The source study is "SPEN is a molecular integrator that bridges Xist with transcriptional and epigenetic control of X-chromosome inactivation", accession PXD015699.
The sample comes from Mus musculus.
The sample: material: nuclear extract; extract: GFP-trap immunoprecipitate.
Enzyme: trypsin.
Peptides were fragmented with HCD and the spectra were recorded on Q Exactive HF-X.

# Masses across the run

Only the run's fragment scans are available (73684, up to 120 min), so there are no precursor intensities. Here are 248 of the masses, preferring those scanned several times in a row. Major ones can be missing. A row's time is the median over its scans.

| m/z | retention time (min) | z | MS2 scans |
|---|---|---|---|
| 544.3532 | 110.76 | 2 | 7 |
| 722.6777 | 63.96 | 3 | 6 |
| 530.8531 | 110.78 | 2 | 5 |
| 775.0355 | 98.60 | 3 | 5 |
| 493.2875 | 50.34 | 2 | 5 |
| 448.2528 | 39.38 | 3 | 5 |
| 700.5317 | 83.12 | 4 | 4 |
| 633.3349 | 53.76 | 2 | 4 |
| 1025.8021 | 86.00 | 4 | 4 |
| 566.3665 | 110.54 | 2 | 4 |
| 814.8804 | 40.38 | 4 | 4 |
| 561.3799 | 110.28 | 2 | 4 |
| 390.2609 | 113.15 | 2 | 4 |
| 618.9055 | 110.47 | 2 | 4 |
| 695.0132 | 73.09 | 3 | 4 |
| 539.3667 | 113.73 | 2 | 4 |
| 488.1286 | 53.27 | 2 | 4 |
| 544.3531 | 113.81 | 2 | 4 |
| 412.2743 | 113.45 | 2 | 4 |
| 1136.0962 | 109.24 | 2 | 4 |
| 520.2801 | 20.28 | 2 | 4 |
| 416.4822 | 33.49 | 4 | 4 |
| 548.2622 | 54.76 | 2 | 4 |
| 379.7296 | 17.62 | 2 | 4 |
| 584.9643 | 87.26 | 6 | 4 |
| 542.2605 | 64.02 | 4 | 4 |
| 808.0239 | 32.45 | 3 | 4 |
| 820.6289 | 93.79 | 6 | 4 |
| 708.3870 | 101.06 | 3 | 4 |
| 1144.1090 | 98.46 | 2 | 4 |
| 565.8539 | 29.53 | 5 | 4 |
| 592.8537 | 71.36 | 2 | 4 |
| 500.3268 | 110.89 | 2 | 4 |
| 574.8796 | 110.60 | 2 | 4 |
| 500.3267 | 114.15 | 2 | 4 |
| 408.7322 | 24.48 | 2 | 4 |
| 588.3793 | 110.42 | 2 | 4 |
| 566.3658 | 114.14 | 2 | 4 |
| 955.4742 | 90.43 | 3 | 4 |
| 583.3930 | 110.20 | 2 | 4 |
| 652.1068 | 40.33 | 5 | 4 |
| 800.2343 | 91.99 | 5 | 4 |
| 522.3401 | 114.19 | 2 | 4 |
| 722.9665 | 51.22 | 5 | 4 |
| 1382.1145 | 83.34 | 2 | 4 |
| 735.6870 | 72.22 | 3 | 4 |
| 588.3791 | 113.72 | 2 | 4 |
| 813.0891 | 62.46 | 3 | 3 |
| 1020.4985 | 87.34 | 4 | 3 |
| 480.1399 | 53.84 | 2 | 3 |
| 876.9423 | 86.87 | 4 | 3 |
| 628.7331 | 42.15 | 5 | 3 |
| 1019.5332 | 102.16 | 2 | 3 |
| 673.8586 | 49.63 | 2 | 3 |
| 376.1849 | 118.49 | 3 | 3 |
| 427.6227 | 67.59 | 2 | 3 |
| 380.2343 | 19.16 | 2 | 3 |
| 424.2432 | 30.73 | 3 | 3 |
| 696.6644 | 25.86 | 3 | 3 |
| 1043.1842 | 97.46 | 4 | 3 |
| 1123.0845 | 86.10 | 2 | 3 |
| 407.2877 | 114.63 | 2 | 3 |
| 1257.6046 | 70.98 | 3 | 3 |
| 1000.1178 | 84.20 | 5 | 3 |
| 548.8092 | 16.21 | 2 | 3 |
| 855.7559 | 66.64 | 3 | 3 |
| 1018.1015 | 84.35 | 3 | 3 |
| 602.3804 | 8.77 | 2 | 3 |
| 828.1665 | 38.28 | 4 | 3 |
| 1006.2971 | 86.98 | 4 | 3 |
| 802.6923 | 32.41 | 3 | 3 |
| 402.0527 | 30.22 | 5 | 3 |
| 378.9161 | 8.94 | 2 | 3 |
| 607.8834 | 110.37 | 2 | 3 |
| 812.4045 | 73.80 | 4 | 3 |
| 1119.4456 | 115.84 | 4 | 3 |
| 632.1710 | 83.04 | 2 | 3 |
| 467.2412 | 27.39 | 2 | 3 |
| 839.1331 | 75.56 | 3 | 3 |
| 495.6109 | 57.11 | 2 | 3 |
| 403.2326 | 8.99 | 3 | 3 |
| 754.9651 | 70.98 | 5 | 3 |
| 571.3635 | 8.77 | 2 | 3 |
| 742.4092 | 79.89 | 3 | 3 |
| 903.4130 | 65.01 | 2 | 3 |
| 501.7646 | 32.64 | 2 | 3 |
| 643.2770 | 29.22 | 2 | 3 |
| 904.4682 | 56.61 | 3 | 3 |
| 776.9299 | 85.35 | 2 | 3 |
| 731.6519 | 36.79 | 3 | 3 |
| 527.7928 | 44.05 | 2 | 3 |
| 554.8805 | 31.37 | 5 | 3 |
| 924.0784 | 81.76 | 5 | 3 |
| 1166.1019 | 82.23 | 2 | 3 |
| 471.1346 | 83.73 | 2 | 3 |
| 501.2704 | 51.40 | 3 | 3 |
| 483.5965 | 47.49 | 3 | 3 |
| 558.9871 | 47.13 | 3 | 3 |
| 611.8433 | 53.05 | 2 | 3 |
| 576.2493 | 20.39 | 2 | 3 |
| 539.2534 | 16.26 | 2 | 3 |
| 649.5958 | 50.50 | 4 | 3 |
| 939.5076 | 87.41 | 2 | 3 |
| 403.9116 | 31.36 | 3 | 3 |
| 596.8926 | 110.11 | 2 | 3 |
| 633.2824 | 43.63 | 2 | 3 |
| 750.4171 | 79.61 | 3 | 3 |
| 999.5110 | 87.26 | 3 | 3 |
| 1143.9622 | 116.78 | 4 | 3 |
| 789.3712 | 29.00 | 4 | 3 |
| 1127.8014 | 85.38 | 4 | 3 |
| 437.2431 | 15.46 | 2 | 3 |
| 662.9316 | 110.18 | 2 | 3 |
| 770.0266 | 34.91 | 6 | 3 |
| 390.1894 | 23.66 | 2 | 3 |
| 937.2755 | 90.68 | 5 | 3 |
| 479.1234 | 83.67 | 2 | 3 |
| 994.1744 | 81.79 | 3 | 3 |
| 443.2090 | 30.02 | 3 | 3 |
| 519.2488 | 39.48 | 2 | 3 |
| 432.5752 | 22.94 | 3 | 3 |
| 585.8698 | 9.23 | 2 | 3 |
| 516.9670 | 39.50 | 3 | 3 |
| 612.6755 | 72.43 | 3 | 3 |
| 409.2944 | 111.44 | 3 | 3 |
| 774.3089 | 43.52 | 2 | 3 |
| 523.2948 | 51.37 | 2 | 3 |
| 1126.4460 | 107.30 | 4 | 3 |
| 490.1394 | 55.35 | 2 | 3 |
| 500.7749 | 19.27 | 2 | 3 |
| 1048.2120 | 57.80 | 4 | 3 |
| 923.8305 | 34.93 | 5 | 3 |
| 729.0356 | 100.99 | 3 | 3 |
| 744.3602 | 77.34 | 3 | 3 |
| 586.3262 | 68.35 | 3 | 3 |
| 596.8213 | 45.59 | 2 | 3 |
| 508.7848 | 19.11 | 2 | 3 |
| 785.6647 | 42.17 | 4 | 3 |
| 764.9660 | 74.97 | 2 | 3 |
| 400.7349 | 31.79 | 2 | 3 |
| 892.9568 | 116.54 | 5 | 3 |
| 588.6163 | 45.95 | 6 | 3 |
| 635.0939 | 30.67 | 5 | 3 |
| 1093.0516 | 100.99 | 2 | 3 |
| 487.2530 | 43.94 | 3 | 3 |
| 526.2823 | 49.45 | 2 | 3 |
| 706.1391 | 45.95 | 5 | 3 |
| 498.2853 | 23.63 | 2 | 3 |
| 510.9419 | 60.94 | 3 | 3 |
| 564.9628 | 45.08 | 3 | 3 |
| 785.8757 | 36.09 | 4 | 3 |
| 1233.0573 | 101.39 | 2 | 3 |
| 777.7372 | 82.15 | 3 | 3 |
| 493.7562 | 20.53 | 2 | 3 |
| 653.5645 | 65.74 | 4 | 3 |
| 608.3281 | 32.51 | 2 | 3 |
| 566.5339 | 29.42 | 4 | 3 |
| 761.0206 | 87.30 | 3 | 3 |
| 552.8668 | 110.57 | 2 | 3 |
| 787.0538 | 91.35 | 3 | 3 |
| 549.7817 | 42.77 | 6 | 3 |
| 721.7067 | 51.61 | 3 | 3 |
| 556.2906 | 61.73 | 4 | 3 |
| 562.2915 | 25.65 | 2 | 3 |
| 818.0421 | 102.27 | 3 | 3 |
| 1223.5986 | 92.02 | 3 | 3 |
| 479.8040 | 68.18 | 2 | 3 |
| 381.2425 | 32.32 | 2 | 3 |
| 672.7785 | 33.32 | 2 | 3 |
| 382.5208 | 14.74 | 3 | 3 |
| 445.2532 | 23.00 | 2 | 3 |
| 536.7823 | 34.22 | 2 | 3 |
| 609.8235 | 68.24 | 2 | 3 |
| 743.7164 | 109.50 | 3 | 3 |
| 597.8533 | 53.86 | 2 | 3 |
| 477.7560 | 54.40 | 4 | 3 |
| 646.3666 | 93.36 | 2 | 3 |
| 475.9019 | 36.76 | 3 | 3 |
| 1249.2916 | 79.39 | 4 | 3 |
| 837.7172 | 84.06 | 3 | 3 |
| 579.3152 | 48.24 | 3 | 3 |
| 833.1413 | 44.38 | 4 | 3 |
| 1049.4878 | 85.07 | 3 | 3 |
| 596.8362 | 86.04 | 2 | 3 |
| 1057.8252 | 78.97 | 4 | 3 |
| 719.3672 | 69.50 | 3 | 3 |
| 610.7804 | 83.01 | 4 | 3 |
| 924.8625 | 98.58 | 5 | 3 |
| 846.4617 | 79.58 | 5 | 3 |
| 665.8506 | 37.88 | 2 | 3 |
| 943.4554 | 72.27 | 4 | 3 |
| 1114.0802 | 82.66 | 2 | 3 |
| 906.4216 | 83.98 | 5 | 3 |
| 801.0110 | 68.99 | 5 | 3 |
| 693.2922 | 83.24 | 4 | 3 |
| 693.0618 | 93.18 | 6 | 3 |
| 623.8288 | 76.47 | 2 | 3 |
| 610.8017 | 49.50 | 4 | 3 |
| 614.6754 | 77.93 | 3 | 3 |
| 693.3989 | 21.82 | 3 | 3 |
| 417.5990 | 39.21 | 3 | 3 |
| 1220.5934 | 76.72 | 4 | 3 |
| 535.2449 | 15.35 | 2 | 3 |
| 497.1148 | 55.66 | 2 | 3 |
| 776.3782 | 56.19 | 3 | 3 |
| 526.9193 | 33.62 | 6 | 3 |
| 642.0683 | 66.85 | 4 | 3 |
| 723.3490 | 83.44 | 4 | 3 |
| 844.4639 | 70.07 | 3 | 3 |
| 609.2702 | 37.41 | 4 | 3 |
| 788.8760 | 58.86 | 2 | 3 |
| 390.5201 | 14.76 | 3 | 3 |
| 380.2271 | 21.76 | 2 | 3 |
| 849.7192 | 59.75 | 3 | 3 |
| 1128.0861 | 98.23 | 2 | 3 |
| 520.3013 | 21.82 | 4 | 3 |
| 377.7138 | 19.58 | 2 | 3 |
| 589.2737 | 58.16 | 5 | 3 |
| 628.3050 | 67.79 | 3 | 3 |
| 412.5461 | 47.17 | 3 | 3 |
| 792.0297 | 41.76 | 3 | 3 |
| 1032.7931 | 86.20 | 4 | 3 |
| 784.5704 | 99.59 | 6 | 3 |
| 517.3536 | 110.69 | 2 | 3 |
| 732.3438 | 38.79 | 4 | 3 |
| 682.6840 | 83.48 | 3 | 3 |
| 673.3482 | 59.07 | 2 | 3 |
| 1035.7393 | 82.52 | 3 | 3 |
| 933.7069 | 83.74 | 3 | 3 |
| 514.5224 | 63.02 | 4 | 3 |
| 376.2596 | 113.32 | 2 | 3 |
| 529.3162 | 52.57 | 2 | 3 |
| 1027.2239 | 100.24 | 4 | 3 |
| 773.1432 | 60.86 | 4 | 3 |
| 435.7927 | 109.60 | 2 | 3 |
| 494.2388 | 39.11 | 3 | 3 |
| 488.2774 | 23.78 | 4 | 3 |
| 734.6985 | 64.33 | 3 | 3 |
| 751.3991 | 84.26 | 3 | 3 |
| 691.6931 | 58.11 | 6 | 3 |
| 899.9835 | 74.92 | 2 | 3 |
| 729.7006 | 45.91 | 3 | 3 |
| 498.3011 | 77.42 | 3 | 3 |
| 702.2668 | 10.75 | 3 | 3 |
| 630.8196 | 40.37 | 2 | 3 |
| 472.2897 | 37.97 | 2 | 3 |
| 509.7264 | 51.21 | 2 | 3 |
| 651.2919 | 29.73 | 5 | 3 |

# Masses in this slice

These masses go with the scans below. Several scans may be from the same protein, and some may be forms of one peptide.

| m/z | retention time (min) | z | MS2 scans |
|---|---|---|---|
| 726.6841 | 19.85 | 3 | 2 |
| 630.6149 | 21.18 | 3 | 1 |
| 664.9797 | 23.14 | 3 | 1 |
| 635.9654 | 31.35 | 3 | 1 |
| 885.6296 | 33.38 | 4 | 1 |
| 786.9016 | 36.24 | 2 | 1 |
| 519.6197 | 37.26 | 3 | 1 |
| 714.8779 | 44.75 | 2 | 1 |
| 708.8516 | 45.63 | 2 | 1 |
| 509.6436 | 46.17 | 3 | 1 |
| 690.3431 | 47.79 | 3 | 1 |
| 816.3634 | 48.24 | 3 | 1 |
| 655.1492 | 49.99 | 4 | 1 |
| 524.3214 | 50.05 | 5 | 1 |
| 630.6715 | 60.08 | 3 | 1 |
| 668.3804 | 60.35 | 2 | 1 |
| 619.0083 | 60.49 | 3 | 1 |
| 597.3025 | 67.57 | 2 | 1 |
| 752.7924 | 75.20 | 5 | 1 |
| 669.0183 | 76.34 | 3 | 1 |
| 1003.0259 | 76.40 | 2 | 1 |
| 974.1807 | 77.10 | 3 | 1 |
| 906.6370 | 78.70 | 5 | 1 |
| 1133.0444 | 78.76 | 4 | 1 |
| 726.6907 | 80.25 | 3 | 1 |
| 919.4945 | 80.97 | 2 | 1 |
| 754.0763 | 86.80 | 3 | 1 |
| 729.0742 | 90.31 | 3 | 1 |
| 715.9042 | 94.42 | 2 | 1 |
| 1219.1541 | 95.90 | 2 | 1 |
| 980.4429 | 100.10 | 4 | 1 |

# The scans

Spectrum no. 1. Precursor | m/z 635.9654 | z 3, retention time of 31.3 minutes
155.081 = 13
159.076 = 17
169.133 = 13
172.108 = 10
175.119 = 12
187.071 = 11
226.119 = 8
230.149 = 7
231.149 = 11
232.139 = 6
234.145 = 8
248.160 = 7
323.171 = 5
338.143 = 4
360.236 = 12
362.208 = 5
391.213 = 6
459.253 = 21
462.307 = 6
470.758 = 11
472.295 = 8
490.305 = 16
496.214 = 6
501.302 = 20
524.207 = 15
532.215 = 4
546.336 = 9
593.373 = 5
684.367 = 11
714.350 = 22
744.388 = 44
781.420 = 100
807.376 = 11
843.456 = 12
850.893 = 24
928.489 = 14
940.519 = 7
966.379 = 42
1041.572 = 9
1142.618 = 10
Best match: DAEAHPSEEPVNEGPVTK
Match confidence: high, 90%
Could also be: -
Source protein: RE1-silencing transcription factor (Rest, Q8VIG1)
Annotated peaks: 744.388 is y7 | 966.379 is b9 | 501.302 is y5 | 159.076 is a2 | 524.207 is b5 | 843.456 is y8 | 470.758 is y9²⁺ | 187.071 is b2 | 230.149 is y2-H2O | 248.160 is y2 | 496.214 is a5 | 532.215 is b10²⁺ | 338.143 is int. EAH

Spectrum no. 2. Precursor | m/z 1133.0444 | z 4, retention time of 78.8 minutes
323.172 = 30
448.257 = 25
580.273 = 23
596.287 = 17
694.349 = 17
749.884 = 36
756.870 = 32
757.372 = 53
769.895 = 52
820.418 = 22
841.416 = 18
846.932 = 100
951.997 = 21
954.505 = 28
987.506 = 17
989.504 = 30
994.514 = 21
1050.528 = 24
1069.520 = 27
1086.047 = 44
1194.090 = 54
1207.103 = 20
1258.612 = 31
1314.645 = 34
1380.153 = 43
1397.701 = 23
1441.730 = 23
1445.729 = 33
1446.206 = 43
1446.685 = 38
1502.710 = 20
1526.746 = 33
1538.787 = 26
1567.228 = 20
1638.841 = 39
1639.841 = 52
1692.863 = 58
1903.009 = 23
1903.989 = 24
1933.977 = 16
Best match: LRAENQELDQSLELMDQESEAQDVAMTQTLQSLKDTQHR
Match confidence: high, 90%
Could also be: -
Source protein: HAUS augmin-like complex subunit 5 (Haus5, Q9D786)
Annotated peaks: 1194.090 is y21²⁺ | 1639.841 is b14 | 769.895 is y13-NH3²⁺ | 1086.047 is y19²⁺ | 1380.153 is y24²⁺ | 1526.746 is b13 | 1258.612 is y22²⁺ | 954.505 is b8 | 1069.520 is b9 | 1538.787 is y13-NH3 | 1050.528 is y18²⁺ | 1397.701 is b12 | 820.418 is b14²⁺ | 841.416 is b7

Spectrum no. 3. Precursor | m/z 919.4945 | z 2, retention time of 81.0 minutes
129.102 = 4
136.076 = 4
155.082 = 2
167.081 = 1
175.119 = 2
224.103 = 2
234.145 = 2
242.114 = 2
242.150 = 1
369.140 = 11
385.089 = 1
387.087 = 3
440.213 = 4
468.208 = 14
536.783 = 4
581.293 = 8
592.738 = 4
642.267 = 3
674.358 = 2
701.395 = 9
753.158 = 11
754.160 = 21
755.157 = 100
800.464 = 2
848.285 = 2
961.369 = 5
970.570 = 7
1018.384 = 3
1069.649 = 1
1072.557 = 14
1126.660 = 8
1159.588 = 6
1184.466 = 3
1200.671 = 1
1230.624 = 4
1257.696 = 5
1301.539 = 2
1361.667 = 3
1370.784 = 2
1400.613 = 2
Best match: [-17.0265]-QEQVLMGVGLVPVRDSK
Match confidence: very high, 99%
Could also be: -
Source protein: RE1-silencing transcription factor (Rest, Q8VIG1)
Annotated peaks: 468.208 is b4 | 369.140 is b3 | 701.395 is y6 | 581.293 is b5 | 1126.660 is y11 | 970.570 is y9 | 1257.696 is y12 | 440.213 is a4 | 129.102 is y1-H2O | 800.464 is y7 | 234.145 is y2 | 1370.784 is y13

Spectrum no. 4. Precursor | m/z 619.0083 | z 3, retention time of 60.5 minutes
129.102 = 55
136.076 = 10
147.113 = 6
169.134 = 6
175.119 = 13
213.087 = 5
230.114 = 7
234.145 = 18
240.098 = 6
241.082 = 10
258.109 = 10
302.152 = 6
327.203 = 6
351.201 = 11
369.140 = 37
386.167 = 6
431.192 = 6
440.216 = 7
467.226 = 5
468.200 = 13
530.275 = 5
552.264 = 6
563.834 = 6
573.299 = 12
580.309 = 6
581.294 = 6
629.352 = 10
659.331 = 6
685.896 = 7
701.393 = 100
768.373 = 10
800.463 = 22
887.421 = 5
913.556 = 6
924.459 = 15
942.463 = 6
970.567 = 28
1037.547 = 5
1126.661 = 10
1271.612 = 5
Against scan 3, the neutral mass is about 17.03 Da heavier. Shared peaks include scan 3's y2, y6, y7, y9 and y11. Moved by the same mass: that scan's b3 to 386.167.
Best match: QEQVLMGVGLVPVRDSK
Match confidence: very high, 99%
Could also be: -
Source protein: RE1-silencing transcription factor (Rest, Q8VIG1)
Annotated peaks: 701.393 is y6 | 129.102 is y1-H2O | 369.140 is b3-NH3 | 970.567 is y9 | 800.463 is y7 | 234.145 is y2 | 924.459 is b9-H2O | 351.201 is y6²⁺ | 1126.661 is y11 | 241.082 is b2-NH3 | 768.373 is b7-H2O | 629.352 is y12²⁺ | 258.109 is b2 | 685.896 is y13²⁺ | 230.114 is a2 | 302.152 is int. LMG | 386.167 is b3 | 580.309 is b5-H2O | 147.113 is y1 | 581.294 is b5-NH3 | 240.098 is b2-H2O | 942.463 is b9 | 563.834 is y11²⁺ | 913.556 is y8 | 327.203 is int. GVGL | 1037.547 is b10-H2O | 467.226 is b4-H2O

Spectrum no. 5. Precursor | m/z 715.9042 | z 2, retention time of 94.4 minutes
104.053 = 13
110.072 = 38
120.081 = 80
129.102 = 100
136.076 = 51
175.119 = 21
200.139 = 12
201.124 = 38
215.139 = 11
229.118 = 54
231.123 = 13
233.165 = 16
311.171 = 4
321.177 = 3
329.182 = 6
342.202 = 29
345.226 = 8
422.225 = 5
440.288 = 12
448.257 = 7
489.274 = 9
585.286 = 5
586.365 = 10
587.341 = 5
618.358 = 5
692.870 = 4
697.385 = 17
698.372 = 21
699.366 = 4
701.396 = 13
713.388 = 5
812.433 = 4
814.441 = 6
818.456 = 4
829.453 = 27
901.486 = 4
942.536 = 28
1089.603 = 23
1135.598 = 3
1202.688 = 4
Best match: DLLFLQDQLGLR
Match confidence: very high, 99%
Could also be: -
Source protein: HAUS augmin-like complex subunit 5 (Haus5, Q9D786)
Annotated peaks: 120.081 is imm(F) | 229.118 is b2 | 201.124 is a2 | 342.202 is b3 | 942.536 is y8 | 829.453 is y7 | 1089.603 is y9 | 175.119 is y1 | 701.396 is y6 | 586.365 is y5 | 489.274 is b4 | 345.226 is y3 | 713.388 is b6-NH3 | 812.433 is y7-NH3 | 1202.688 is y10

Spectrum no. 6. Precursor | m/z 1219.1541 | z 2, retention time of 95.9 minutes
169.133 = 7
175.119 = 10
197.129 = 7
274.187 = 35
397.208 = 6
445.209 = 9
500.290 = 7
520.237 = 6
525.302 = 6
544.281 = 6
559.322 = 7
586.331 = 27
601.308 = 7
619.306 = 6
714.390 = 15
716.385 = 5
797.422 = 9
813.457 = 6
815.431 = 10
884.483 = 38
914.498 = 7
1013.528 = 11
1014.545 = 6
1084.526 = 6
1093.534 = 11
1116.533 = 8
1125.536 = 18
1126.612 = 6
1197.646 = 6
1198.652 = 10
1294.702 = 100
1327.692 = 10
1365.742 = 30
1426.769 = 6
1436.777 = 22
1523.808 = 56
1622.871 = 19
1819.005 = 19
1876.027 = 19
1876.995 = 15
Best match: VDVTFGPVVSAAPALEPEVLGDVR
Match confidence: very high, 99%
Could also be: -
Source protein: HAUS augmin-like complex subunit 5 (Haus5, Q9D786)
Annotated peaks: 1294.702 is y12 | 1523.808 is y15 | 884.483 is y8 | 274.187 is y2 | 1365.742 is y13 | 1436.777 is y14 | 1876.027 is y19 | 1819.005 is y18 | 1622.871 is y16 | 1013.528 is y9 | 815.431 is b8 | 175.119 is y1 | 797.422 is b8-H2O | 197.129 is int. PV | 914.498 is b9 | 169.133 is int. PV-CO | 559.322 is y5 | 397.208 is b4-H2O | 619.306 is b6 | 1126.612 is y10 | 1197.646 is y11 | 544.281 is b5-H2O | 525.302 is int. PVVSAA

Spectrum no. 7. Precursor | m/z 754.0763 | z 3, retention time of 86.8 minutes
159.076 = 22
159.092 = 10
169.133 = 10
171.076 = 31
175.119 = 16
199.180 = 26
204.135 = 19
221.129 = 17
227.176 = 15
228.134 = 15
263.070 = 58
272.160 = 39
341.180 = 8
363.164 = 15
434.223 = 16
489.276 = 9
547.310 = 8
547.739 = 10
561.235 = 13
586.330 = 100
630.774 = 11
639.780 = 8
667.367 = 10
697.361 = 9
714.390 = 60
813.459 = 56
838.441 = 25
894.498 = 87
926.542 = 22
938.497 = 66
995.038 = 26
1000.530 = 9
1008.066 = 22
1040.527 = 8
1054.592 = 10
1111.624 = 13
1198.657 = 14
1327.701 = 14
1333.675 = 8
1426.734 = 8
Best match: SALLSIWRPSSDLSSLLTEGK
Match confidence: very high, 99%
Could also be: -
Source protein: Breast cancer type 2 susceptibility protein homolog (Brca2, P97929)
Annotated peaks: 938.497 is y17²⁺ | 272.160 is b3 | 995.038 is y18²⁺ | 838.441 is y15²⁺ | 159.076 is b2 | 204.135 is y2 | 434.223 is y4 | 1198.657 is b11 | 1111.624 is b10 | 159.092 is imm(W) | 1333.675 is y13 | 547.310 is y5

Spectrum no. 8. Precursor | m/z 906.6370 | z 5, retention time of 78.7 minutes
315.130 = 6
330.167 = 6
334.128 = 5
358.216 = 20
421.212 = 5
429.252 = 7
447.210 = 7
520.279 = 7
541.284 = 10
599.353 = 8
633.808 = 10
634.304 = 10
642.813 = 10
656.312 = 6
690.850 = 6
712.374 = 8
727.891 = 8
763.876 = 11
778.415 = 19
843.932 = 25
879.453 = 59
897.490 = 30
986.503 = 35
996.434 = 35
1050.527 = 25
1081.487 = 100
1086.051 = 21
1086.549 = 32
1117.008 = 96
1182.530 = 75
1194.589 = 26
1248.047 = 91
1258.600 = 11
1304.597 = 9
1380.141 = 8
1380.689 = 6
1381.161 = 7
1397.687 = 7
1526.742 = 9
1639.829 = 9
Same neutral mass as scan 2, in a different charge state and at about the same time. The peaks in common include scan 2's b13, b14, y18²⁺, y19²⁺, y22²⁺ and y24²⁺.
Best match: LRAENQELDQSLELMDQESEAQDVAMTQTLQSLKDTQHR
Match confidence: high, 90%
Could also be: -
Source protein: HAUS augmin-like complex subunit 5 (Haus5, Q9D786)
Annotated peaks: 879.453 is y15²⁺ | 986.503 is y17²⁺ | 1086.549 is y19²⁺+i | 897.490 is y7 | 1050.527 is y18²⁺ | 843.932 is y14²⁺ | 1086.051 is y19²⁺ | 778.415 is y13²⁺ | 763.876 is b13²⁺ | 1258.600 is y22²⁺ | 634.304 is b11-NH3²⁺ | 541.284 is y4 | 633.808 is b11-H2O²⁺ | 642.813 is b11²⁺ | 1526.742 is b13 | 1639.829 is b14 | 727.891 is y12²⁺ | 712.374 is b6 | 1380.141 is y24²⁺ | 656.312 is y5 | 330.167 is int. SLE | 1380.689 is b12-NH3 | 315.130 is int. AEN | 421.212 is b7²⁺

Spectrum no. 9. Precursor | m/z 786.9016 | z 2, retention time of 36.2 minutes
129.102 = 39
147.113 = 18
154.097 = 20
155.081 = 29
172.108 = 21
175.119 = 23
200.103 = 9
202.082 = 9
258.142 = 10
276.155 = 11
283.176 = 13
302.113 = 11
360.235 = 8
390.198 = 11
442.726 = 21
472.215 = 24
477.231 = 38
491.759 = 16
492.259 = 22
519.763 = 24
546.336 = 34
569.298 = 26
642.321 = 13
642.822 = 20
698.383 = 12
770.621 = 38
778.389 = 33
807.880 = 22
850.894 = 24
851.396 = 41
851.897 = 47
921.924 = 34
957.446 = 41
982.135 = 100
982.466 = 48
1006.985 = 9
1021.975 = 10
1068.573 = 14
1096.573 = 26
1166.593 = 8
Best match: READLLNNAVSNEK
Match confidence: high, 90%
Could also be: -
Source protein: RE1-silencing transcription factor (Rest, Q8VIG1)
Annotated peaks: 129.102 is y1-H2O | 477.231 is y4 | 778.389 is precursor-NH3²⁺ | 1096.573 is b10 | 472.215 is b4 | 147.113 is y1 | 1068.573 is a10 | 698.383 is b6 | 390.198 is y3 | 276.155 is y2 | 258.142 is y2-H2O

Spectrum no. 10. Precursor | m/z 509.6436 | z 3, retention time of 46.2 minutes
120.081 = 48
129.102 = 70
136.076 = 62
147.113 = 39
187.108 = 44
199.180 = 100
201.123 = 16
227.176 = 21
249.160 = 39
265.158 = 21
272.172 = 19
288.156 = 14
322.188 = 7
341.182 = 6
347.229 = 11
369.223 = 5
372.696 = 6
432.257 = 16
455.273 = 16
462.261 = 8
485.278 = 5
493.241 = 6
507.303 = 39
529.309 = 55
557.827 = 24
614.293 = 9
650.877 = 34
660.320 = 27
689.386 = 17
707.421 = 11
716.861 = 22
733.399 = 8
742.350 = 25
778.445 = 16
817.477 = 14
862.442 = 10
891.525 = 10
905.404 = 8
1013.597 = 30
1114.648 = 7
Best match: IISVTPVKNIDTVK
Match confidence: very high, 99%
Could also be: -
Source protein: Sister chromatid cohesion protein PDS5 homolog A (Pds5a, Q6A026)
Annotated peaks: 199.180 is a2 | 129.102 is y1-H2O | 147.113 is y1 | 507.303 is y9²⁺ | 650.877 is y12²⁺ | 1013.597 is y9 | 557.827 is y10²⁺ | 227.176 is b2 | 689.386 is y6 | 288.156 is int. SVT | 817.477 is y7 | 347.229 is y3 | 707.421 is y13²⁺ | 1114.648 is y10

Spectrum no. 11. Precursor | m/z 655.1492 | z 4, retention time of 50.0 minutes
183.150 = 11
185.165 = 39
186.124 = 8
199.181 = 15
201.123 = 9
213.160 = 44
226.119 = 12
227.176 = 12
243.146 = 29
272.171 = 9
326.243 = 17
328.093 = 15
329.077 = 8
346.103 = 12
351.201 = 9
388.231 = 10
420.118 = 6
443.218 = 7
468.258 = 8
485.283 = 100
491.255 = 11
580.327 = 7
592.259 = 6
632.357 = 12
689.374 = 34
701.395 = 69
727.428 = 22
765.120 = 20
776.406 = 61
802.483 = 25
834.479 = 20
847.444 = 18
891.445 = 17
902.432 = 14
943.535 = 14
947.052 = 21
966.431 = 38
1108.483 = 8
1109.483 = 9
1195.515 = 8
Best match: VLLLTGKPKPTGVLGTVNKPLSATGR
Match confidence: high, 90%
Could also be: -
Source protein: Sister chromatid cohesion protein PDS5 homolog A (Pds5a, Q6A026)
Annotated peaks: 701.395 is y7 | 213.160 is b2 | 185.165 is a2 | 802.483 is y24³⁺ | 947.052 is y19²⁺ | 834.479 is y17²⁺ | 326.243 is b3 | 943.535 is y9 | 491.255 is y5 | 351.201 is y7²⁺

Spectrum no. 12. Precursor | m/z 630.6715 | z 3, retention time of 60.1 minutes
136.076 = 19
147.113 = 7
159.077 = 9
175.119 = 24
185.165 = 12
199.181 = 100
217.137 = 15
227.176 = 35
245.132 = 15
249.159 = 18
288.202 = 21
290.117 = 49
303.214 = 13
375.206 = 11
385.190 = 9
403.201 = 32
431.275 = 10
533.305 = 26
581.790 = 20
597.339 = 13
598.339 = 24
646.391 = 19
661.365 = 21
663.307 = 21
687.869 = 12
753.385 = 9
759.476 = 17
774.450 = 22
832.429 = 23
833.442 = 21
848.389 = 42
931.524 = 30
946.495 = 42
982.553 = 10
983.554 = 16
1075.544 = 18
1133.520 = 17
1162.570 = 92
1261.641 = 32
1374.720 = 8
Best match: LLSAMLVSEGDLTEQKR
Match confidence: very high, 99%
Could also be: -
Source protein: Sister chromatid cohesion protein PDS5 homolog A (Pds5a, Q6A026)
Annotated peaks: 199.181 is a2 | 1162.570 is y10 | 290.117 is int. SAM | 946.495 is y8 | 227.176 is b2 | 403.201 is int. LSAM | 1261.641 is y11 | 175.119 is y1 | 832.429 is y15²⁺ | 774.450 is y6 | 661.365 is y5 | 581.790 is y10²⁺ | 1075.544 is y9 | 245.132 is int. ML | 217.137 is int. ML-CO | 303.214 is y2 | 687.869 is y12²⁺ | 431.275 is y3 | 753.385 is y13²⁺ | 159.077 is int. SA | 1374.720 is y12

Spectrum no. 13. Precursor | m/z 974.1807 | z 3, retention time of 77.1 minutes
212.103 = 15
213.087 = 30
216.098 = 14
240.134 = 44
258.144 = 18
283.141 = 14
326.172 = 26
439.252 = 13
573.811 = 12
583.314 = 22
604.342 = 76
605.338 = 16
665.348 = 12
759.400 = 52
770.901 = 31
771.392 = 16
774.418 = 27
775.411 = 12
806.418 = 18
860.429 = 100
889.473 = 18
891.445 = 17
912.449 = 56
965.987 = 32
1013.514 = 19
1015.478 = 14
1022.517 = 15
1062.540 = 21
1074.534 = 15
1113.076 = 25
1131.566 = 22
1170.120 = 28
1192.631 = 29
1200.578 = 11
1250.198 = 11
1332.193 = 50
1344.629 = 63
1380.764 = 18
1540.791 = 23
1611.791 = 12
Best match: KEPDILTVENGIAPNHGLTFPLNSCLK
Match confidence: high, 90%
Could also be: -
Source protein: RNA-binding region-containing protein 3 (Rnpc3, Q3UZ01)
Annotated peaks: 1332.193 is y25²⁺ | 240.134 is b2-H2O | 770.901 is y14²⁺ | 1192.631 is y11 | 1170.120 is b22-H2O²⁺ | 774.418 is y7 | 326.172 is int. PDI | 1113.076 is y21²⁺ | 1540.791 is y14 | 583.314 is b5 | 1062.540 is y20²⁺ | 806.418 is y15²⁺ | 1380.764 is b13 | 258.144 is b2 | 1022.517 is y9 | 283.141 is int. APN | 439.252 is int. PDIL | 665.348 is y12²⁺

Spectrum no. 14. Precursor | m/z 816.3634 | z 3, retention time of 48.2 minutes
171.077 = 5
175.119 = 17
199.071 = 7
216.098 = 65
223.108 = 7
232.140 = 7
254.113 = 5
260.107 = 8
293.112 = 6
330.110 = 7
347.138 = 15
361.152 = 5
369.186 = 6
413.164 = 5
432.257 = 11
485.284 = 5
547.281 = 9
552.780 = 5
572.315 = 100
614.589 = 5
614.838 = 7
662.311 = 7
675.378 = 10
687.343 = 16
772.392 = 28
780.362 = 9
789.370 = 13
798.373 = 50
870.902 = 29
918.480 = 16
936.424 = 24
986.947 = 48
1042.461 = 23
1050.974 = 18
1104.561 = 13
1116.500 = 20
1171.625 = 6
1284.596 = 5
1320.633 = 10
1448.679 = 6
Best match: TNMQTMYEQSEWGWKDREK
Match confidence: very high, 99%
Could also be: -
Source protein: N-alpha-acetyltransferase 40 (Naa40, Q8VE10)
Annotated peaks: 216.098 is b2 | 986.947 is y15²⁺ | 870.902 is y13²⁺ | 936.424 is y14²⁺ | 1042.461 is y16-NH3²⁺ | 1116.500 is y17²⁺ | 1050.974 is y16²⁺ | 918.480 is y7 | 347.138 is b3 | 789.370 is y12²⁺ | 1104.561 is y8 | 432.257 is y3 | 1320.633 is y10 | 675.378 is y5 | 780.362 is y12-H2O²⁺ | 547.281 is y4 | 260.107 is int. MQ | 199.071 is b2-NH3 | 330.110 is b3-NH3 | 1448.679 is y11 | 293.112 is int. YE | 361.152 is int. MQT | 552.780 is y8²⁺

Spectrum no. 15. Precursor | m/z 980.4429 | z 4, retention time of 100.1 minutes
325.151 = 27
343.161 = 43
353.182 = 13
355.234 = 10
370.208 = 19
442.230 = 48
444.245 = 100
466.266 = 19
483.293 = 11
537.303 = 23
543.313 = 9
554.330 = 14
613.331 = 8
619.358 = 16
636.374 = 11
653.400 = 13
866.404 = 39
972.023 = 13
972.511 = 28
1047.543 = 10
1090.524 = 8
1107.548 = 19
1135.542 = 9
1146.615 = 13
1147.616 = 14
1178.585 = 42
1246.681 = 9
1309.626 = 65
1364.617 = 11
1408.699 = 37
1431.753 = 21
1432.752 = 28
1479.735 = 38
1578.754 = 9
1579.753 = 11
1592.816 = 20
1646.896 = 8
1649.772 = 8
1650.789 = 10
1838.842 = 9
Best match: [+42.0106]-ATQVMGQSSGGGSLFNNSANMGMALTNDMYDLHELSK
Match confidence: low, 60%
Could also be: -
Source protein: RE1-silencing transcription factor (Rest, Q8VIG1), if the peptide is right
Annotated peaks: 442.230 is b4 | 343.161 is b3 | 325.151 is b3-H2O | 1364.617 is y11 | 1579.753 is y13+i | 1650.789 is y14+i | 1135.542 is y9 | 1578.754 is y13 | 613.331 is y5 | 1649.772 is y14

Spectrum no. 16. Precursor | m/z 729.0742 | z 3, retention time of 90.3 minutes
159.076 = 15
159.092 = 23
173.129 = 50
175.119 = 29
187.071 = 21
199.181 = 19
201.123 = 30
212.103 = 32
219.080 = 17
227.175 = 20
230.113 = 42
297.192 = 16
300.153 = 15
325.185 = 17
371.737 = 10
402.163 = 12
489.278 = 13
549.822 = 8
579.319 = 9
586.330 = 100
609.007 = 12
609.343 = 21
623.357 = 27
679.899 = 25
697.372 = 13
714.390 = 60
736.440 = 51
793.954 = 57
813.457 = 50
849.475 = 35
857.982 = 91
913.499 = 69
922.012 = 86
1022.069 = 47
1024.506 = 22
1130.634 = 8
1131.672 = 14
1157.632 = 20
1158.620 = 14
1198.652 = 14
Best match: AASLQQDLLFLQDQLGLRR
Match confidence: very high, 99%
Could also be: -
Source protein: HAUS augmin-like complex subunit 5 (Haus5, Q9D786)
Annotated peaks: 857.982 is y14²⁺ | 922.012 is y15²⁺ | 913.499 is y15-NH3²⁺ | 793.954 is y13²⁺ | 736.440 is y12²⁺ | 173.129 is int. SL-CO | 1022.069 is y17²⁺ | 230.113 is b3 | 849.475 is y14-NH3²⁺ | 212.103 is b3-H2O | 201.123 is int. SL | 175.119 is y1 | 623.357 is y10²⁺ | 679.899 is y11²⁺ | 227.175 is int. LL | 199.181 is int. LL-CO | 325.185 is b4-H2O | 159.076 is int. AS | 371.737 is y6²⁺ | 549.822 is y9²⁺

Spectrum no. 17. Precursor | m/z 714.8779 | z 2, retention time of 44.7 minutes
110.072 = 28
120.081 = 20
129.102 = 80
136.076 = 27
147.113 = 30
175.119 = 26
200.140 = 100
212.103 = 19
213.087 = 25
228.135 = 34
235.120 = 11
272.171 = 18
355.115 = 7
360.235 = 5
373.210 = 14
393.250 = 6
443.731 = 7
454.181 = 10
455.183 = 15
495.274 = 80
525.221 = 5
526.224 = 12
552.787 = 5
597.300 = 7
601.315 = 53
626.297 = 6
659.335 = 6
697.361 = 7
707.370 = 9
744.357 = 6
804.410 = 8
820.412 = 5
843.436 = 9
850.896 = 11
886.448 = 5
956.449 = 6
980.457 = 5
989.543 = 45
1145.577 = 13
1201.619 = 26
Best match: NLPDPGKAQDFVK
Match confidence: very high, 99%
Could also be: -
Source protein: Sister chromatid cohesion protein PDS5 homolog A (Pds5a, Q6A026)
Annotated peaks: 200.140 is a2 | 495.274 is y9²⁺ | 129.102 is y1-H2O | 601.315 is y11²⁺ | 989.543 is y9 | 228.135 is b2 | 147.113 is y1 | 1201.619 is y11 | 213.087 is int. PD | 120.081 is imm(F) | 707.370 is y6 | 597.300 is int. PGKAQD | 393.250 is y3 | 552.787 is y10²⁺

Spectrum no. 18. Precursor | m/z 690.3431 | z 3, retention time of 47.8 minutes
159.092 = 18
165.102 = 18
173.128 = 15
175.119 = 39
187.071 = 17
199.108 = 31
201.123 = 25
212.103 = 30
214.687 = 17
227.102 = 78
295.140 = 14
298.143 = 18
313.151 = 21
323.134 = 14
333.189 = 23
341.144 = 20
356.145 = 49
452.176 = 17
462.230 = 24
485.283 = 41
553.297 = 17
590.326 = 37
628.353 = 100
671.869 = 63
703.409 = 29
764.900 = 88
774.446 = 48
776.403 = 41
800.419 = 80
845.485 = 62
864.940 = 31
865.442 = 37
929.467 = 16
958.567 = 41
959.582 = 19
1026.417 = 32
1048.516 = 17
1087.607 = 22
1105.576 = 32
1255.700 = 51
Best match: GGPEEAGESPAELAALKESAR
Match confidence: very high, 99%
Could also be: -
Source protein: RE1-silencing transcription factor (Rest, Q8VIG1)
Annotated peaks: 628.353 is y12²⁺ | 764.900 is y15²⁺ | 800.419 is y16²⁺ | 227.102 is int. PE | 671.869 is y13²⁺ | 845.485 is y8 | 1255.700 is y12 | 356.145 is int. PEE | 774.446 is y7 | 958.567 is y9 | 175.119 is y1 | 590.326 is y5 | 865.442 is y17²⁺+i | 199.108 is int. PE-CO | 864.940 is y17²⁺ | 212.103 is b3 | 703.409 is y6 | 462.230 is y4 | 333.189 is y3 | 1087.607 is y10 | 313.151 is a4 | 341.144 is b4 | 553.297 is int. PAELAA | 187.071 is int. GE | 452.176 is b5-H2O | 929.467 is y18²⁺ | 323.134 is b4-H2O

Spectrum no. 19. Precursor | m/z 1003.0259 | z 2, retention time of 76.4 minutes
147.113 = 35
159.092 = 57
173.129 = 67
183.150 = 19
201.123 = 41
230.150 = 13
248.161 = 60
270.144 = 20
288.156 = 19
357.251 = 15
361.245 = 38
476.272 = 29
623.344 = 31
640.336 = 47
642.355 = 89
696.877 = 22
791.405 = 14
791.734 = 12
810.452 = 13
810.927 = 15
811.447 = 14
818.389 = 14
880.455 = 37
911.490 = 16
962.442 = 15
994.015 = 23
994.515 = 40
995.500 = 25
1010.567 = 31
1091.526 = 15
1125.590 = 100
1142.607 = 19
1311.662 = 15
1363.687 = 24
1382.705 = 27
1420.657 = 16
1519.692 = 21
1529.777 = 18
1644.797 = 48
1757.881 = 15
Best match: RVSGLEPATVDWAFDLTK
Match confidence: very high, 99%
Could also be: -
Source protein: N-alpha-acetyltransferase 40 (Naa40, Q8VE10)
Annotated peaks: 1125.590 is b11 | 642.355 is b6 | 173.129 is int. TV-CO | 248.161 is y2 | 159.092 is imm(W) | 1644.797 is b15 | 201.123 is int. TV | 994.515 is precursor-NH3²⁺ | 361.245 is y3 | 880.455 is y7 | 147.113 is y1 | 1010.567 is b10 | 623.344 is y5 | 476.272 is y4 | 1382.705 is b13 | 1363.687 is y12 | 994.015 is precursor-H2O²⁺ | 270.144 is int. PAT | 1529.777 is b14 | 911.490 is b9 | 1757.881 is b16 | 1311.662 is b12 | 810.452 is b8 | 230.150 is y2-H2O

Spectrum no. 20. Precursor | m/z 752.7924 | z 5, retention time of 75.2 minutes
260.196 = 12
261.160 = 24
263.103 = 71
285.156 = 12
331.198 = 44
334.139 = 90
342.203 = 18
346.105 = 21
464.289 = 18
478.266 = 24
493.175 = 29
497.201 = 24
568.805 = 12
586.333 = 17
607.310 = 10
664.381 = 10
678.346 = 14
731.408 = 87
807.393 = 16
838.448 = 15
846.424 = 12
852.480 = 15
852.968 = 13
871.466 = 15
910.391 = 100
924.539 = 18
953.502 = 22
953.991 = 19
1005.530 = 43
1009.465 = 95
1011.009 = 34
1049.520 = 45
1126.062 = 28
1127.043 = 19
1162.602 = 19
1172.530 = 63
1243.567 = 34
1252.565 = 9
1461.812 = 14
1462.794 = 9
Best match: IFPKPNLNITEEITEDSDEIPSQFISRKELEK
Match confidence: low, 60%
Could also be: -
Source protein: RNA-binding region-containing protein 3 (Rnpc3, Q3UZ01), if the peptide is right
Annotated peaks: 731.408 is y12²⁺ | 1011.009 is y17²⁺ | 1126.062 is y19²⁺ | 261.160 is b2 | 953.502 is y16²⁺ | 924.539 is b8 | 852.480 is y14²⁺ | 1461.812 is y12 | 664.381 is int. PKPNLN
Probable co-eluting peptide: DFAYVCEAEFPSK [z=2] - 263.103 is b2 | 331.198 is y3 | 334.139 is b3 | 478.266 is y4 | 497.201 is b4 | 607.310 is y5 | 678.346 is y6 | 807.393 is y7 | 1009.465 is y9 | 1172.530 is y10 | 1243.567 is y11

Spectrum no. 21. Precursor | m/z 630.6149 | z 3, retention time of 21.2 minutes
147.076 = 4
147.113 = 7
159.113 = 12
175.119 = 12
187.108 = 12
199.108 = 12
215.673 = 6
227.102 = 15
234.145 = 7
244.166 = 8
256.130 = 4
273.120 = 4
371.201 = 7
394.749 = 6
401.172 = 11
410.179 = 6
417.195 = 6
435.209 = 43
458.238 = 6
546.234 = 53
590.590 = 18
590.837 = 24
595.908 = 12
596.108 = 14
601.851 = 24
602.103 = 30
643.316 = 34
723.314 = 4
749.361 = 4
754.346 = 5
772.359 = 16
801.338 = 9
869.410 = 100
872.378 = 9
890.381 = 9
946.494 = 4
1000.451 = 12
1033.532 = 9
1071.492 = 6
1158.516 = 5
Best match: VSSSEQNSAMPEGGASHSK
Match confidence: very high, 99%
Could also be: -
Source protein: RE1-silencing transcription factor (Rest, Q8VIG1)
Annotated peaks: 869.410 is y9 | 435.209 is y9²⁺ | 643.316 is y7 | 772.359 is y8 | 227.102 is int. PE | 159.113 is a2 | 1000.451 is y10 | 199.108 is int. PE-CO | 187.108 is b2 | 890.381 is b9 | 801.338 is b8-H2O | 147.113 is y1 | 371.201 is y3 | 234.145 is y2 | 458.238 is y4 | 1071.492 is y11 | 754.346 is y8-H2O | 1158.516 is y12 | 256.130 is b3-H2O | 273.120 is int. NSA

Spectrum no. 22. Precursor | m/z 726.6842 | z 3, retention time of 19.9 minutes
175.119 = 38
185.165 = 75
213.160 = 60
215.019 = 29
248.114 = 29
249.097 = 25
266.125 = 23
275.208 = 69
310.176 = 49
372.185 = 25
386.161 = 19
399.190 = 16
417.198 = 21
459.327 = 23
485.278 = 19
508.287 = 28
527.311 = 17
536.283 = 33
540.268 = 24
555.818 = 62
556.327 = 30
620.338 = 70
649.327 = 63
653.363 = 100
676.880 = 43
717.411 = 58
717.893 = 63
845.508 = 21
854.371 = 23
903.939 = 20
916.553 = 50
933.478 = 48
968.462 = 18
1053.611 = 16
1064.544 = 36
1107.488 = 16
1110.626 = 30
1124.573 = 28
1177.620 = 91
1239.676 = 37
Best match: NKEINSDQSTQGNISSDRGK
Match confidence: high, 90%
Could also be: -
Source protein: Sister chromatid cohesion protein PDS5 homolog A (Pds5a, Q6A026)
Annotated peaks: 649.327 is y6 | 933.478 is y9 | 372.185 is b3 | 903.939 is y17²⁺ | 485.278 is b4 | 968.462 is y18²⁺
Probable co-eluting peptide: VLEGHAEKEALKK [z=2] - 213.160 is b2 | 275.208 is y2 | 536.283 is b5 | 845.508 is y7 | 916.553 is y8 | 1053.611 is y9 | 1064.544 is b10 | 1110.626 is y10 | 1177.620 is b11 | 1239.676 is y11

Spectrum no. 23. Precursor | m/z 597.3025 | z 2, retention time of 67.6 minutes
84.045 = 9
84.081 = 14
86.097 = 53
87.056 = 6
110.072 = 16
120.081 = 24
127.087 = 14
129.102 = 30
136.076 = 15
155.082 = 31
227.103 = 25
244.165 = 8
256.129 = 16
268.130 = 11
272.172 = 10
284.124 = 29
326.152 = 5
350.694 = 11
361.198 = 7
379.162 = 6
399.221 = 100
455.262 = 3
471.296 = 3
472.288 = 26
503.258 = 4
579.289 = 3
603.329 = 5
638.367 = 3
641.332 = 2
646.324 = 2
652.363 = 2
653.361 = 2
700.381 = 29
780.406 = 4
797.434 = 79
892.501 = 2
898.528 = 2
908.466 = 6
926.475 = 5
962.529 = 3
Best match: [+42.0106]-AGPEPPMPLSR
Match confidence: very high, 99%
Could also be: -
Source protein: RNA-binding region-containing protein 3 (Rnpc3, Q3UZ01)
Annotated peaks: 399.221 is y7²⁺ | 797.434 is y7 | 86.097 is imm(L/I) | 155.082 is int. GP | 284.124 is int. GPE | 700.381 is y6 | 472.288 is y4 | 227.103 is int. PE | 127.087 is int. GP-CO | 350.694 is y6²⁺ | 268.130 is b3 | 84.045 is imm(E-H2O) | 379.162 is b4-H2O | 908.466 is y8-H2O | 326.152 is int. PPM | 926.475 is y8 | 603.329 is y5 | 780.406 is y7-NH3 | 503.258 is y9-H2O²⁺ | 455.262 is y4-NH3

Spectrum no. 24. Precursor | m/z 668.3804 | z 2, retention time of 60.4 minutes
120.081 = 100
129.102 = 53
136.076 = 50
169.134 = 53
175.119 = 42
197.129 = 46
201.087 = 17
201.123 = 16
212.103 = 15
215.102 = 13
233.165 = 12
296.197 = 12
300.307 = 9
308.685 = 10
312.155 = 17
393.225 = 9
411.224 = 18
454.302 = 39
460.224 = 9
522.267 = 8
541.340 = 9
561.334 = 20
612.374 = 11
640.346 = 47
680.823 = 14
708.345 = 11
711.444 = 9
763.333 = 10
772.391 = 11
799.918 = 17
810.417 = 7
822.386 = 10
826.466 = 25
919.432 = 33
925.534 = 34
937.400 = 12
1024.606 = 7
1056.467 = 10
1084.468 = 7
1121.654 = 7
Best match: VDPVVDVASPPLK
Match confidence: very high, 99%
Could also be: -
Source protein: Breast cancer type 2 susceptibility protein homolog (Brca2, P97929)
Annotated peaks: 129.102 is y1-H2O | 454.302 is y4 | 925.534 is y9 | 826.466 is y8 | 561.334 is y11²⁺ | 411.224 is b4 | 312.155 is b3 | 215.102 is b2 | 296.197 is int. PVV | 612.374 is y6 | 541.340 is y5 | 711.444 is y7 | 1121.654 is y11 | 1024.606 is y10

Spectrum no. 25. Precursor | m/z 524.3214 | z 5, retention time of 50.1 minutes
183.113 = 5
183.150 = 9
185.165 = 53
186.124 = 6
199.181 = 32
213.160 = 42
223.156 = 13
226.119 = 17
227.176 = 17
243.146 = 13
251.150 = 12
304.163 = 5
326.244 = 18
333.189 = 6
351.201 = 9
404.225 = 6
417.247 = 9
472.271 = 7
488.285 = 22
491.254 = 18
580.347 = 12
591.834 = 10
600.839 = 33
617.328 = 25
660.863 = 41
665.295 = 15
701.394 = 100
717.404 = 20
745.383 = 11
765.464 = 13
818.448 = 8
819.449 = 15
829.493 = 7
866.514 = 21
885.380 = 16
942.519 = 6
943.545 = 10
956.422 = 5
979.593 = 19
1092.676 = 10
The same neutral mass as scan 11, at another charge and at about the same time. Recurring here: that scan's b2, b3, y5, y7 and y7²⁺.
Best match: VLLLTGKPKPTGVLGTVNKPLSATGR
Match confidence: high, 90%
Could also be: -
Source protein: Sister chromatid cohesion protein PDS5 homolog A (Pds5a, Q6A026)
Annotated peaks: 701.394 is y7 | 185.165 is a2 | 213.160 is b2 | 600.839 is y12²⁺ | 199.181 is int. LL-CO | 326.244 is b3 | 491.254 is y5 | 227.176 is int. LL | 243.146 is int. NK | 580.347 is int. PKPTGV | 591.834 is y12-H2O²⁺ | 351.201 is y7²⁺ | 472.271 is y9²⁺ | 829.493 is y8 | 404.225 is y4 | 333.189 is y3 | 186.124 is int. GK

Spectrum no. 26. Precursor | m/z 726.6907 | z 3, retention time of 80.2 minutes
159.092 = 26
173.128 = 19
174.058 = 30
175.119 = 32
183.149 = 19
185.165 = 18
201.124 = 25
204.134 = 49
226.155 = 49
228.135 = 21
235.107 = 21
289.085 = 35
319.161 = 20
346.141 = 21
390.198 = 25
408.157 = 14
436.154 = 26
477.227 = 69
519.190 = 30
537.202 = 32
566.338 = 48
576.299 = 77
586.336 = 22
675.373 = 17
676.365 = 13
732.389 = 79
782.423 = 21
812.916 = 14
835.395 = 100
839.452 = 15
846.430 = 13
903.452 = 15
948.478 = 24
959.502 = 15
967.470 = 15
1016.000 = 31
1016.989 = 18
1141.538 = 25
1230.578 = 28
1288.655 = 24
Best match: [+42.0106]-MDFTQPKPATALCGVVSADGK
Match confidence: very high, 99%
Could also be: -
Source protein: Sister chromatid cohesion protein PDS5 homolog A (Pds5a, Q6A026)
Annotated peaks: 835.395 is y9 | 732.389 is y8 | 576.299 is y6 | 477.227 is y5 | 204.134 is y2 | 226.155 is int. PK | 289.085 is b2 | 537.202 is b4 | 174.058 is b1 | 519.190 is b4-H2O | 1230.578 is b11 | 436.154 is b3 | 390.198 is y4 | 1141.538 is b10-H2O | 1288.655 is y14 | 948.478 is y10 | 319.161 is y3 | 675.373 is y7 | 812.916 is y17-NH3²⁺ | 408.157 is a3

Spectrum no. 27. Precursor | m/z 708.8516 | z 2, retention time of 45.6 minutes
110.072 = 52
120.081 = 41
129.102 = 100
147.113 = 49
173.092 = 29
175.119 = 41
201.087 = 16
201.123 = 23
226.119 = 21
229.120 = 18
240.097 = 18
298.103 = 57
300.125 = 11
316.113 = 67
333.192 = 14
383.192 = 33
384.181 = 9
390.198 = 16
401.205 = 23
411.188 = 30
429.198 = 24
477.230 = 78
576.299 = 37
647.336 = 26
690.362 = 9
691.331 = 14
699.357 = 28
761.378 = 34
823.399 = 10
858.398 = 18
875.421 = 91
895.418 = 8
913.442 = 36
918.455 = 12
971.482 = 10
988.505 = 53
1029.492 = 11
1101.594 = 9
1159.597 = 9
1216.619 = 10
Compared with scan 9, this peptide measures about 156.10 Da lighter. The peaks in common include that scan's y1, y3 and y4. Moved by the same mass: scan 9's b4 to 316.113 (b3 here).
Best match: EADLLNNAVSNEK
Match confidence: very high, 99%
Could also be: -
Source protein: RE1-silencing transcription factor (Rest, Q8VIG1)
Annotated peaks: 129.102 is y1-H2O | 875.421 is y8 | 477.230 is y4 | 316.113 is b3 | 298.103 is b3-H2O | 988.505 is y9 | 147.113 is y1 | 576.299 is y5 | 761.378 is y7 | 411.188 is b4-H2O | 173.092 is a2 | 647.336 is y6 | 429.198 is b4 | 201.123 is int. DL-CO | 401.205 is a4 | 858.398 is y8-NH3 | 229.120 is int. DL | 201.087 is b2 | 390.198 is y3 | 1216.619 is y11 | 971.482 is y9-NH3 | 823.399 is b8-H2O | 1101.594 is y10

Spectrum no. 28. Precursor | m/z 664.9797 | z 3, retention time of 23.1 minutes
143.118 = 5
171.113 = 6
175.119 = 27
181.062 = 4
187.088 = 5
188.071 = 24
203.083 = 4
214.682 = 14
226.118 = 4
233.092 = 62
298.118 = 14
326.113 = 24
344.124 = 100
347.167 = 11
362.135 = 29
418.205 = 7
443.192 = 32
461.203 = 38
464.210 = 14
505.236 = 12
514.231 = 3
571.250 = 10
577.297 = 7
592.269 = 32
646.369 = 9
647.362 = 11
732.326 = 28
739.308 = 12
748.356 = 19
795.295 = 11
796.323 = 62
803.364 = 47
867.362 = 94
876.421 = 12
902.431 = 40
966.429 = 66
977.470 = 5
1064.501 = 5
Best match: NKEINSDQSTQGNISSDR
Match confidence: high, 90%
Could also be: -
Source protein: Sister chromatid cohesion protein PDS5 homolog A (Pds5a, Q6A026)
Annotated peaks: 175.119 is y1 | 748.356 is y7 | 464.210 is y4 | 876.421 is y8 | 577.297 is y5 | 977.470 is y9 | 1064.501 is y10 | 226.118 is b2-NH3

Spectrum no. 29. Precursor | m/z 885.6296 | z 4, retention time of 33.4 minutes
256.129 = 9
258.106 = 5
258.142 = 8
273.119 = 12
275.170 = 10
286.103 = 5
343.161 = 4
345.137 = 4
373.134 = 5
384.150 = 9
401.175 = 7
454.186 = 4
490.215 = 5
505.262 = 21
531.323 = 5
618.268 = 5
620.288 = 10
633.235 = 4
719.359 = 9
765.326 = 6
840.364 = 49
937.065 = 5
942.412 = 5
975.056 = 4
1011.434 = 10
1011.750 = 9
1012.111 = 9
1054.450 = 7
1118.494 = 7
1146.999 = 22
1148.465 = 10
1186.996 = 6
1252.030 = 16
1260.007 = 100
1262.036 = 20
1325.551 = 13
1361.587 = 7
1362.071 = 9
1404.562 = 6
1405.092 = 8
Best match: unassigned

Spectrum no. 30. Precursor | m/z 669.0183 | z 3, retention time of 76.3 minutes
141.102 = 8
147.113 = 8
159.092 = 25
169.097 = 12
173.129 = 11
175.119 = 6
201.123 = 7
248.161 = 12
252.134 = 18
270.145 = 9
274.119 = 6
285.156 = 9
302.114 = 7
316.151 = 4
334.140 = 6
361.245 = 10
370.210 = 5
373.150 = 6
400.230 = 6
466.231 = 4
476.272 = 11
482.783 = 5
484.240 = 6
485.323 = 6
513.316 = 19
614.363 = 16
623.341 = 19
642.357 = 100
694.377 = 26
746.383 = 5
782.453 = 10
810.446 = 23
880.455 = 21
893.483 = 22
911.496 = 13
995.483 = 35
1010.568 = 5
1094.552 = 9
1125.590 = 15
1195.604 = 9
The same neutral mass as scan 19, at another charge and at about the same time. Shared peaks include that scan's b10, b11, y1, y2, y3, y4, y5 and y7.
Best match: RVSGLEPATVDWAFDLTK
Match confidence: very high, 99%
Could also be: -
Source protein: N-alpha-acetyltransferase 40 (Naa40, Q8VE10)
Annotated peaks: 642.357 is b6 | 995.483 is y8 | 694.377 is y6 | 159.092 is imm(W) | 810.446 is b8 | 893.483 is b9-H2O | 880.455 is y7 | 513.316 is b5 | 623.341 is y5 | 252.134 is int. PAT-H2O | 614.363 is a6 | 1125.590 is b11 | 911.496 is b9 | 169.097 is int. PA | 248.161 is y2 | 173.129 is int. TV-CO | 476.272 is y4 | 782.453 is a8 | 361.245 is y3 | 270.145 is int. PAT | 1094.552 is y9 | 1195.604 is y10 | 141.102 is int. PA-CO | 147.113 is y1 | 201.123 is int. TV | 302.114 is int. DW | 334.140 is int. AFD | 400.230 is b4 | 485.323 is a5 | 373.150 is int. DWA | 484.240 is int. PATVD | 274.119 is int. DW-CO | 370.210 is b7²⁺ | 1010.568 is b10 | 316.151 is int. TVD

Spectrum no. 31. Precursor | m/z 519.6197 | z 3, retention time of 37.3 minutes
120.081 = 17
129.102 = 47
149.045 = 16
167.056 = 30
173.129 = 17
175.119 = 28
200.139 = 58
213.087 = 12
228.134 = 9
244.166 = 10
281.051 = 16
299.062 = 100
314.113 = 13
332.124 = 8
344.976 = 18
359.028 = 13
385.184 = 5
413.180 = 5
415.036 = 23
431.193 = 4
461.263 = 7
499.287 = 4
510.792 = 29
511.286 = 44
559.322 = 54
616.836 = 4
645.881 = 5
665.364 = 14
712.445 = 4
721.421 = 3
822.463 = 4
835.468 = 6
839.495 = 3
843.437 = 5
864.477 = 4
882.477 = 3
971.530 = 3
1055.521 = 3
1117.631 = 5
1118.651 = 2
Compared with scan 17, this peptide measures about 128.10 Da heavier. The peaks in common include that scan's b2. Shifted by that mass, divided by the ion's charge: that scan's y6 to 835.468 (y7 here), y9 to 1117.631 (y10 here), y9²⁺ to 559.322 (y10²⁺ here), y10²⁺ to 616.836 (y11²⁺ here), y11²⁺ to 665.364 (y12²⁺ here).
Best match: NLPDPGKAQDFVKK
Match confidence: high, 90%
Could also be: -
Source protein: Sister chromatid cohesion protein PDS5 homolog A (Pds5a, Q6A026)
Annotated peaks: 200.139 is a2 | 559.322 is y10²⁺ | 129.102 is y1-H2O | 510.792 is y9²⁺ | 120.081 is imm(F) | 665.364 is y12²⁺ | 228.134 is b2 | 835.468 is y7 | 1117.631 is y10 | 616.836 is y11²⁺

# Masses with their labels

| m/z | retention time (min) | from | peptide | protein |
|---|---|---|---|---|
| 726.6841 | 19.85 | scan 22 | NKEINSDQSTQGNISSDRGK | Pds5a |
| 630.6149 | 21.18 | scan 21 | VSSSEQNSAMPEGGASHSK | Rest |
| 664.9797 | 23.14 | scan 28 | NKEINSDQSTQGNISSDR | Pds5a |
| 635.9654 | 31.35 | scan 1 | DAEAHPSEEPVNEGPVTK | Rest |
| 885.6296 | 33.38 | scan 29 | not assigned | - |
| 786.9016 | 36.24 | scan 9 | READLLNNAVSNEK | Rest |
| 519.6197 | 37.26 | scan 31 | NLPDPGKAQDFVKK | Pds5a |
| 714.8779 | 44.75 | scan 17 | NLPDPGKAQDFVK | Pds5a |
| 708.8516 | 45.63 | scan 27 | EADLLNNAVSNEK | Rest |
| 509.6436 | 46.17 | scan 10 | IISVTPVKNIDTVK | Pds5a |
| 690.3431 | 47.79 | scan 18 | GGPEEAGESPAELAALKESAR | Rest |
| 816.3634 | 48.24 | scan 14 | TNMQTMYEQSEWGWKDREK | Naa40 |
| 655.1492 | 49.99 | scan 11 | VLLLTGKPKPTGVLGTVNKPLSATGR | Pds5a |
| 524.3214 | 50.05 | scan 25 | VLLLTGKPKPTGVLGTVNKPLSATGR | Pds5a |
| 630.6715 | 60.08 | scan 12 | LLSAMLVSEGDLTEQKR | Pds5a |
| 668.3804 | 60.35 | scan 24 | VDPVVDVASPPLK | Brca2 |
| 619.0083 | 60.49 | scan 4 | QEQVLMGVGLVPVRDSK | Rest |
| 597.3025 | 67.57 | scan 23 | [+42.0106]-AGPEPPMPLSR | Rnpc3 |
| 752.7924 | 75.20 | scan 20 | IFPKPNLNITEEITEDSDEIPSQFISRKELEK (uncertain) | Rnpc3, if the peptide is right |
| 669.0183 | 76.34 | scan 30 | RVSGLEPATVDWAFDLTK | Naa40 |
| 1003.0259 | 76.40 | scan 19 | RVSGLEPATVDWAFDLTK | Naa40 |
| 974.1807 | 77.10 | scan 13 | KEPDILTVENGIAPNHGLTFPLNSCLK | Rnpc3 |
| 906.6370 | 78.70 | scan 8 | LRAENQELDQSLELMDQESEAQDVAMTQTLQSLKDTQHR | Haus5 |
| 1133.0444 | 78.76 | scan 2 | LRAENQELDQSLELMDQESEAQDVAMTQTLQSLKDTQHR | Haus5 |
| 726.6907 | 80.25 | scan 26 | [+42.0106]-MDFTQPKPATALCGVVSADGK | Pds5a |
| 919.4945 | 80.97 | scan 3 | [-17.0265]-QEQVLMGVGLVPVRDSK | Rest |
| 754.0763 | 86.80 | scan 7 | SALLSIWRPSSDLSSLLTEGK | Brca2 |
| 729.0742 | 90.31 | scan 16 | AASLQQDLLFLQDQLGLRR | Haus5 |
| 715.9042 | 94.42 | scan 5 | DLLFLQDQLGLR | Haus5 |
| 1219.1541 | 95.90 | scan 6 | VDVTFGPVVSAAPALEPEVLGDVR | Haus5 |
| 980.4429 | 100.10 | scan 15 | [+42.0106]-ATQVMGQSSGGGSLFNNSANMGMALTNDMYDLHELSK (uncertain) | Rest, if the peptide is right |

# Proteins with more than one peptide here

- Scans 1, 3, 4, 9, 18, 21 and 27: 6 peptides of RE1-silencing transcription factor (Rest, Q8VIG1). These scans cover residues 428-441, 527-544, 816-832 and 880-919 of its 1082 residues. Scan 15 may belong here too.
- Scans 2, 5, 6, 8 and 16: 4 peptides of HAUS augmin-like complex subunit 5 (Haus5, Q9D786). These scans cover residues 87-125, 166-189 and 515-533 of its 619 residues.
- Scans 7 and 24: 2 peptides of Breast cancer type 2 susceptibility protein homolog (Brca2, P97929). These scans cover residues 117-129 and 2903-2923 of its 3329 residues.
- Scans 10, 11, 12, 17, 22, 25, 26, 28 and 31: 8 peptides of Sister chromatid cohesion protein PDS5 homolog A (Pds5a, Q6A026). These scans cover residues 1-21, 544-557, 862-878, 1127-1152 and 1203-1236 of its 1332 residues.
- Scans 13 and 23: 2 peptides of RNA-binding region-containing protein 3 (Rnpc3, Q3UZ01). These scans cover residues 2-12 and 132-158 of its 514 residues. Scan 20 may belong here too.
- Scans 14, 19 and 30: 2 peptides of N-alpha-acetyltransferase 40 (Naa40, Q8VE10). These scans cover residues 61-97 of its 237 residues.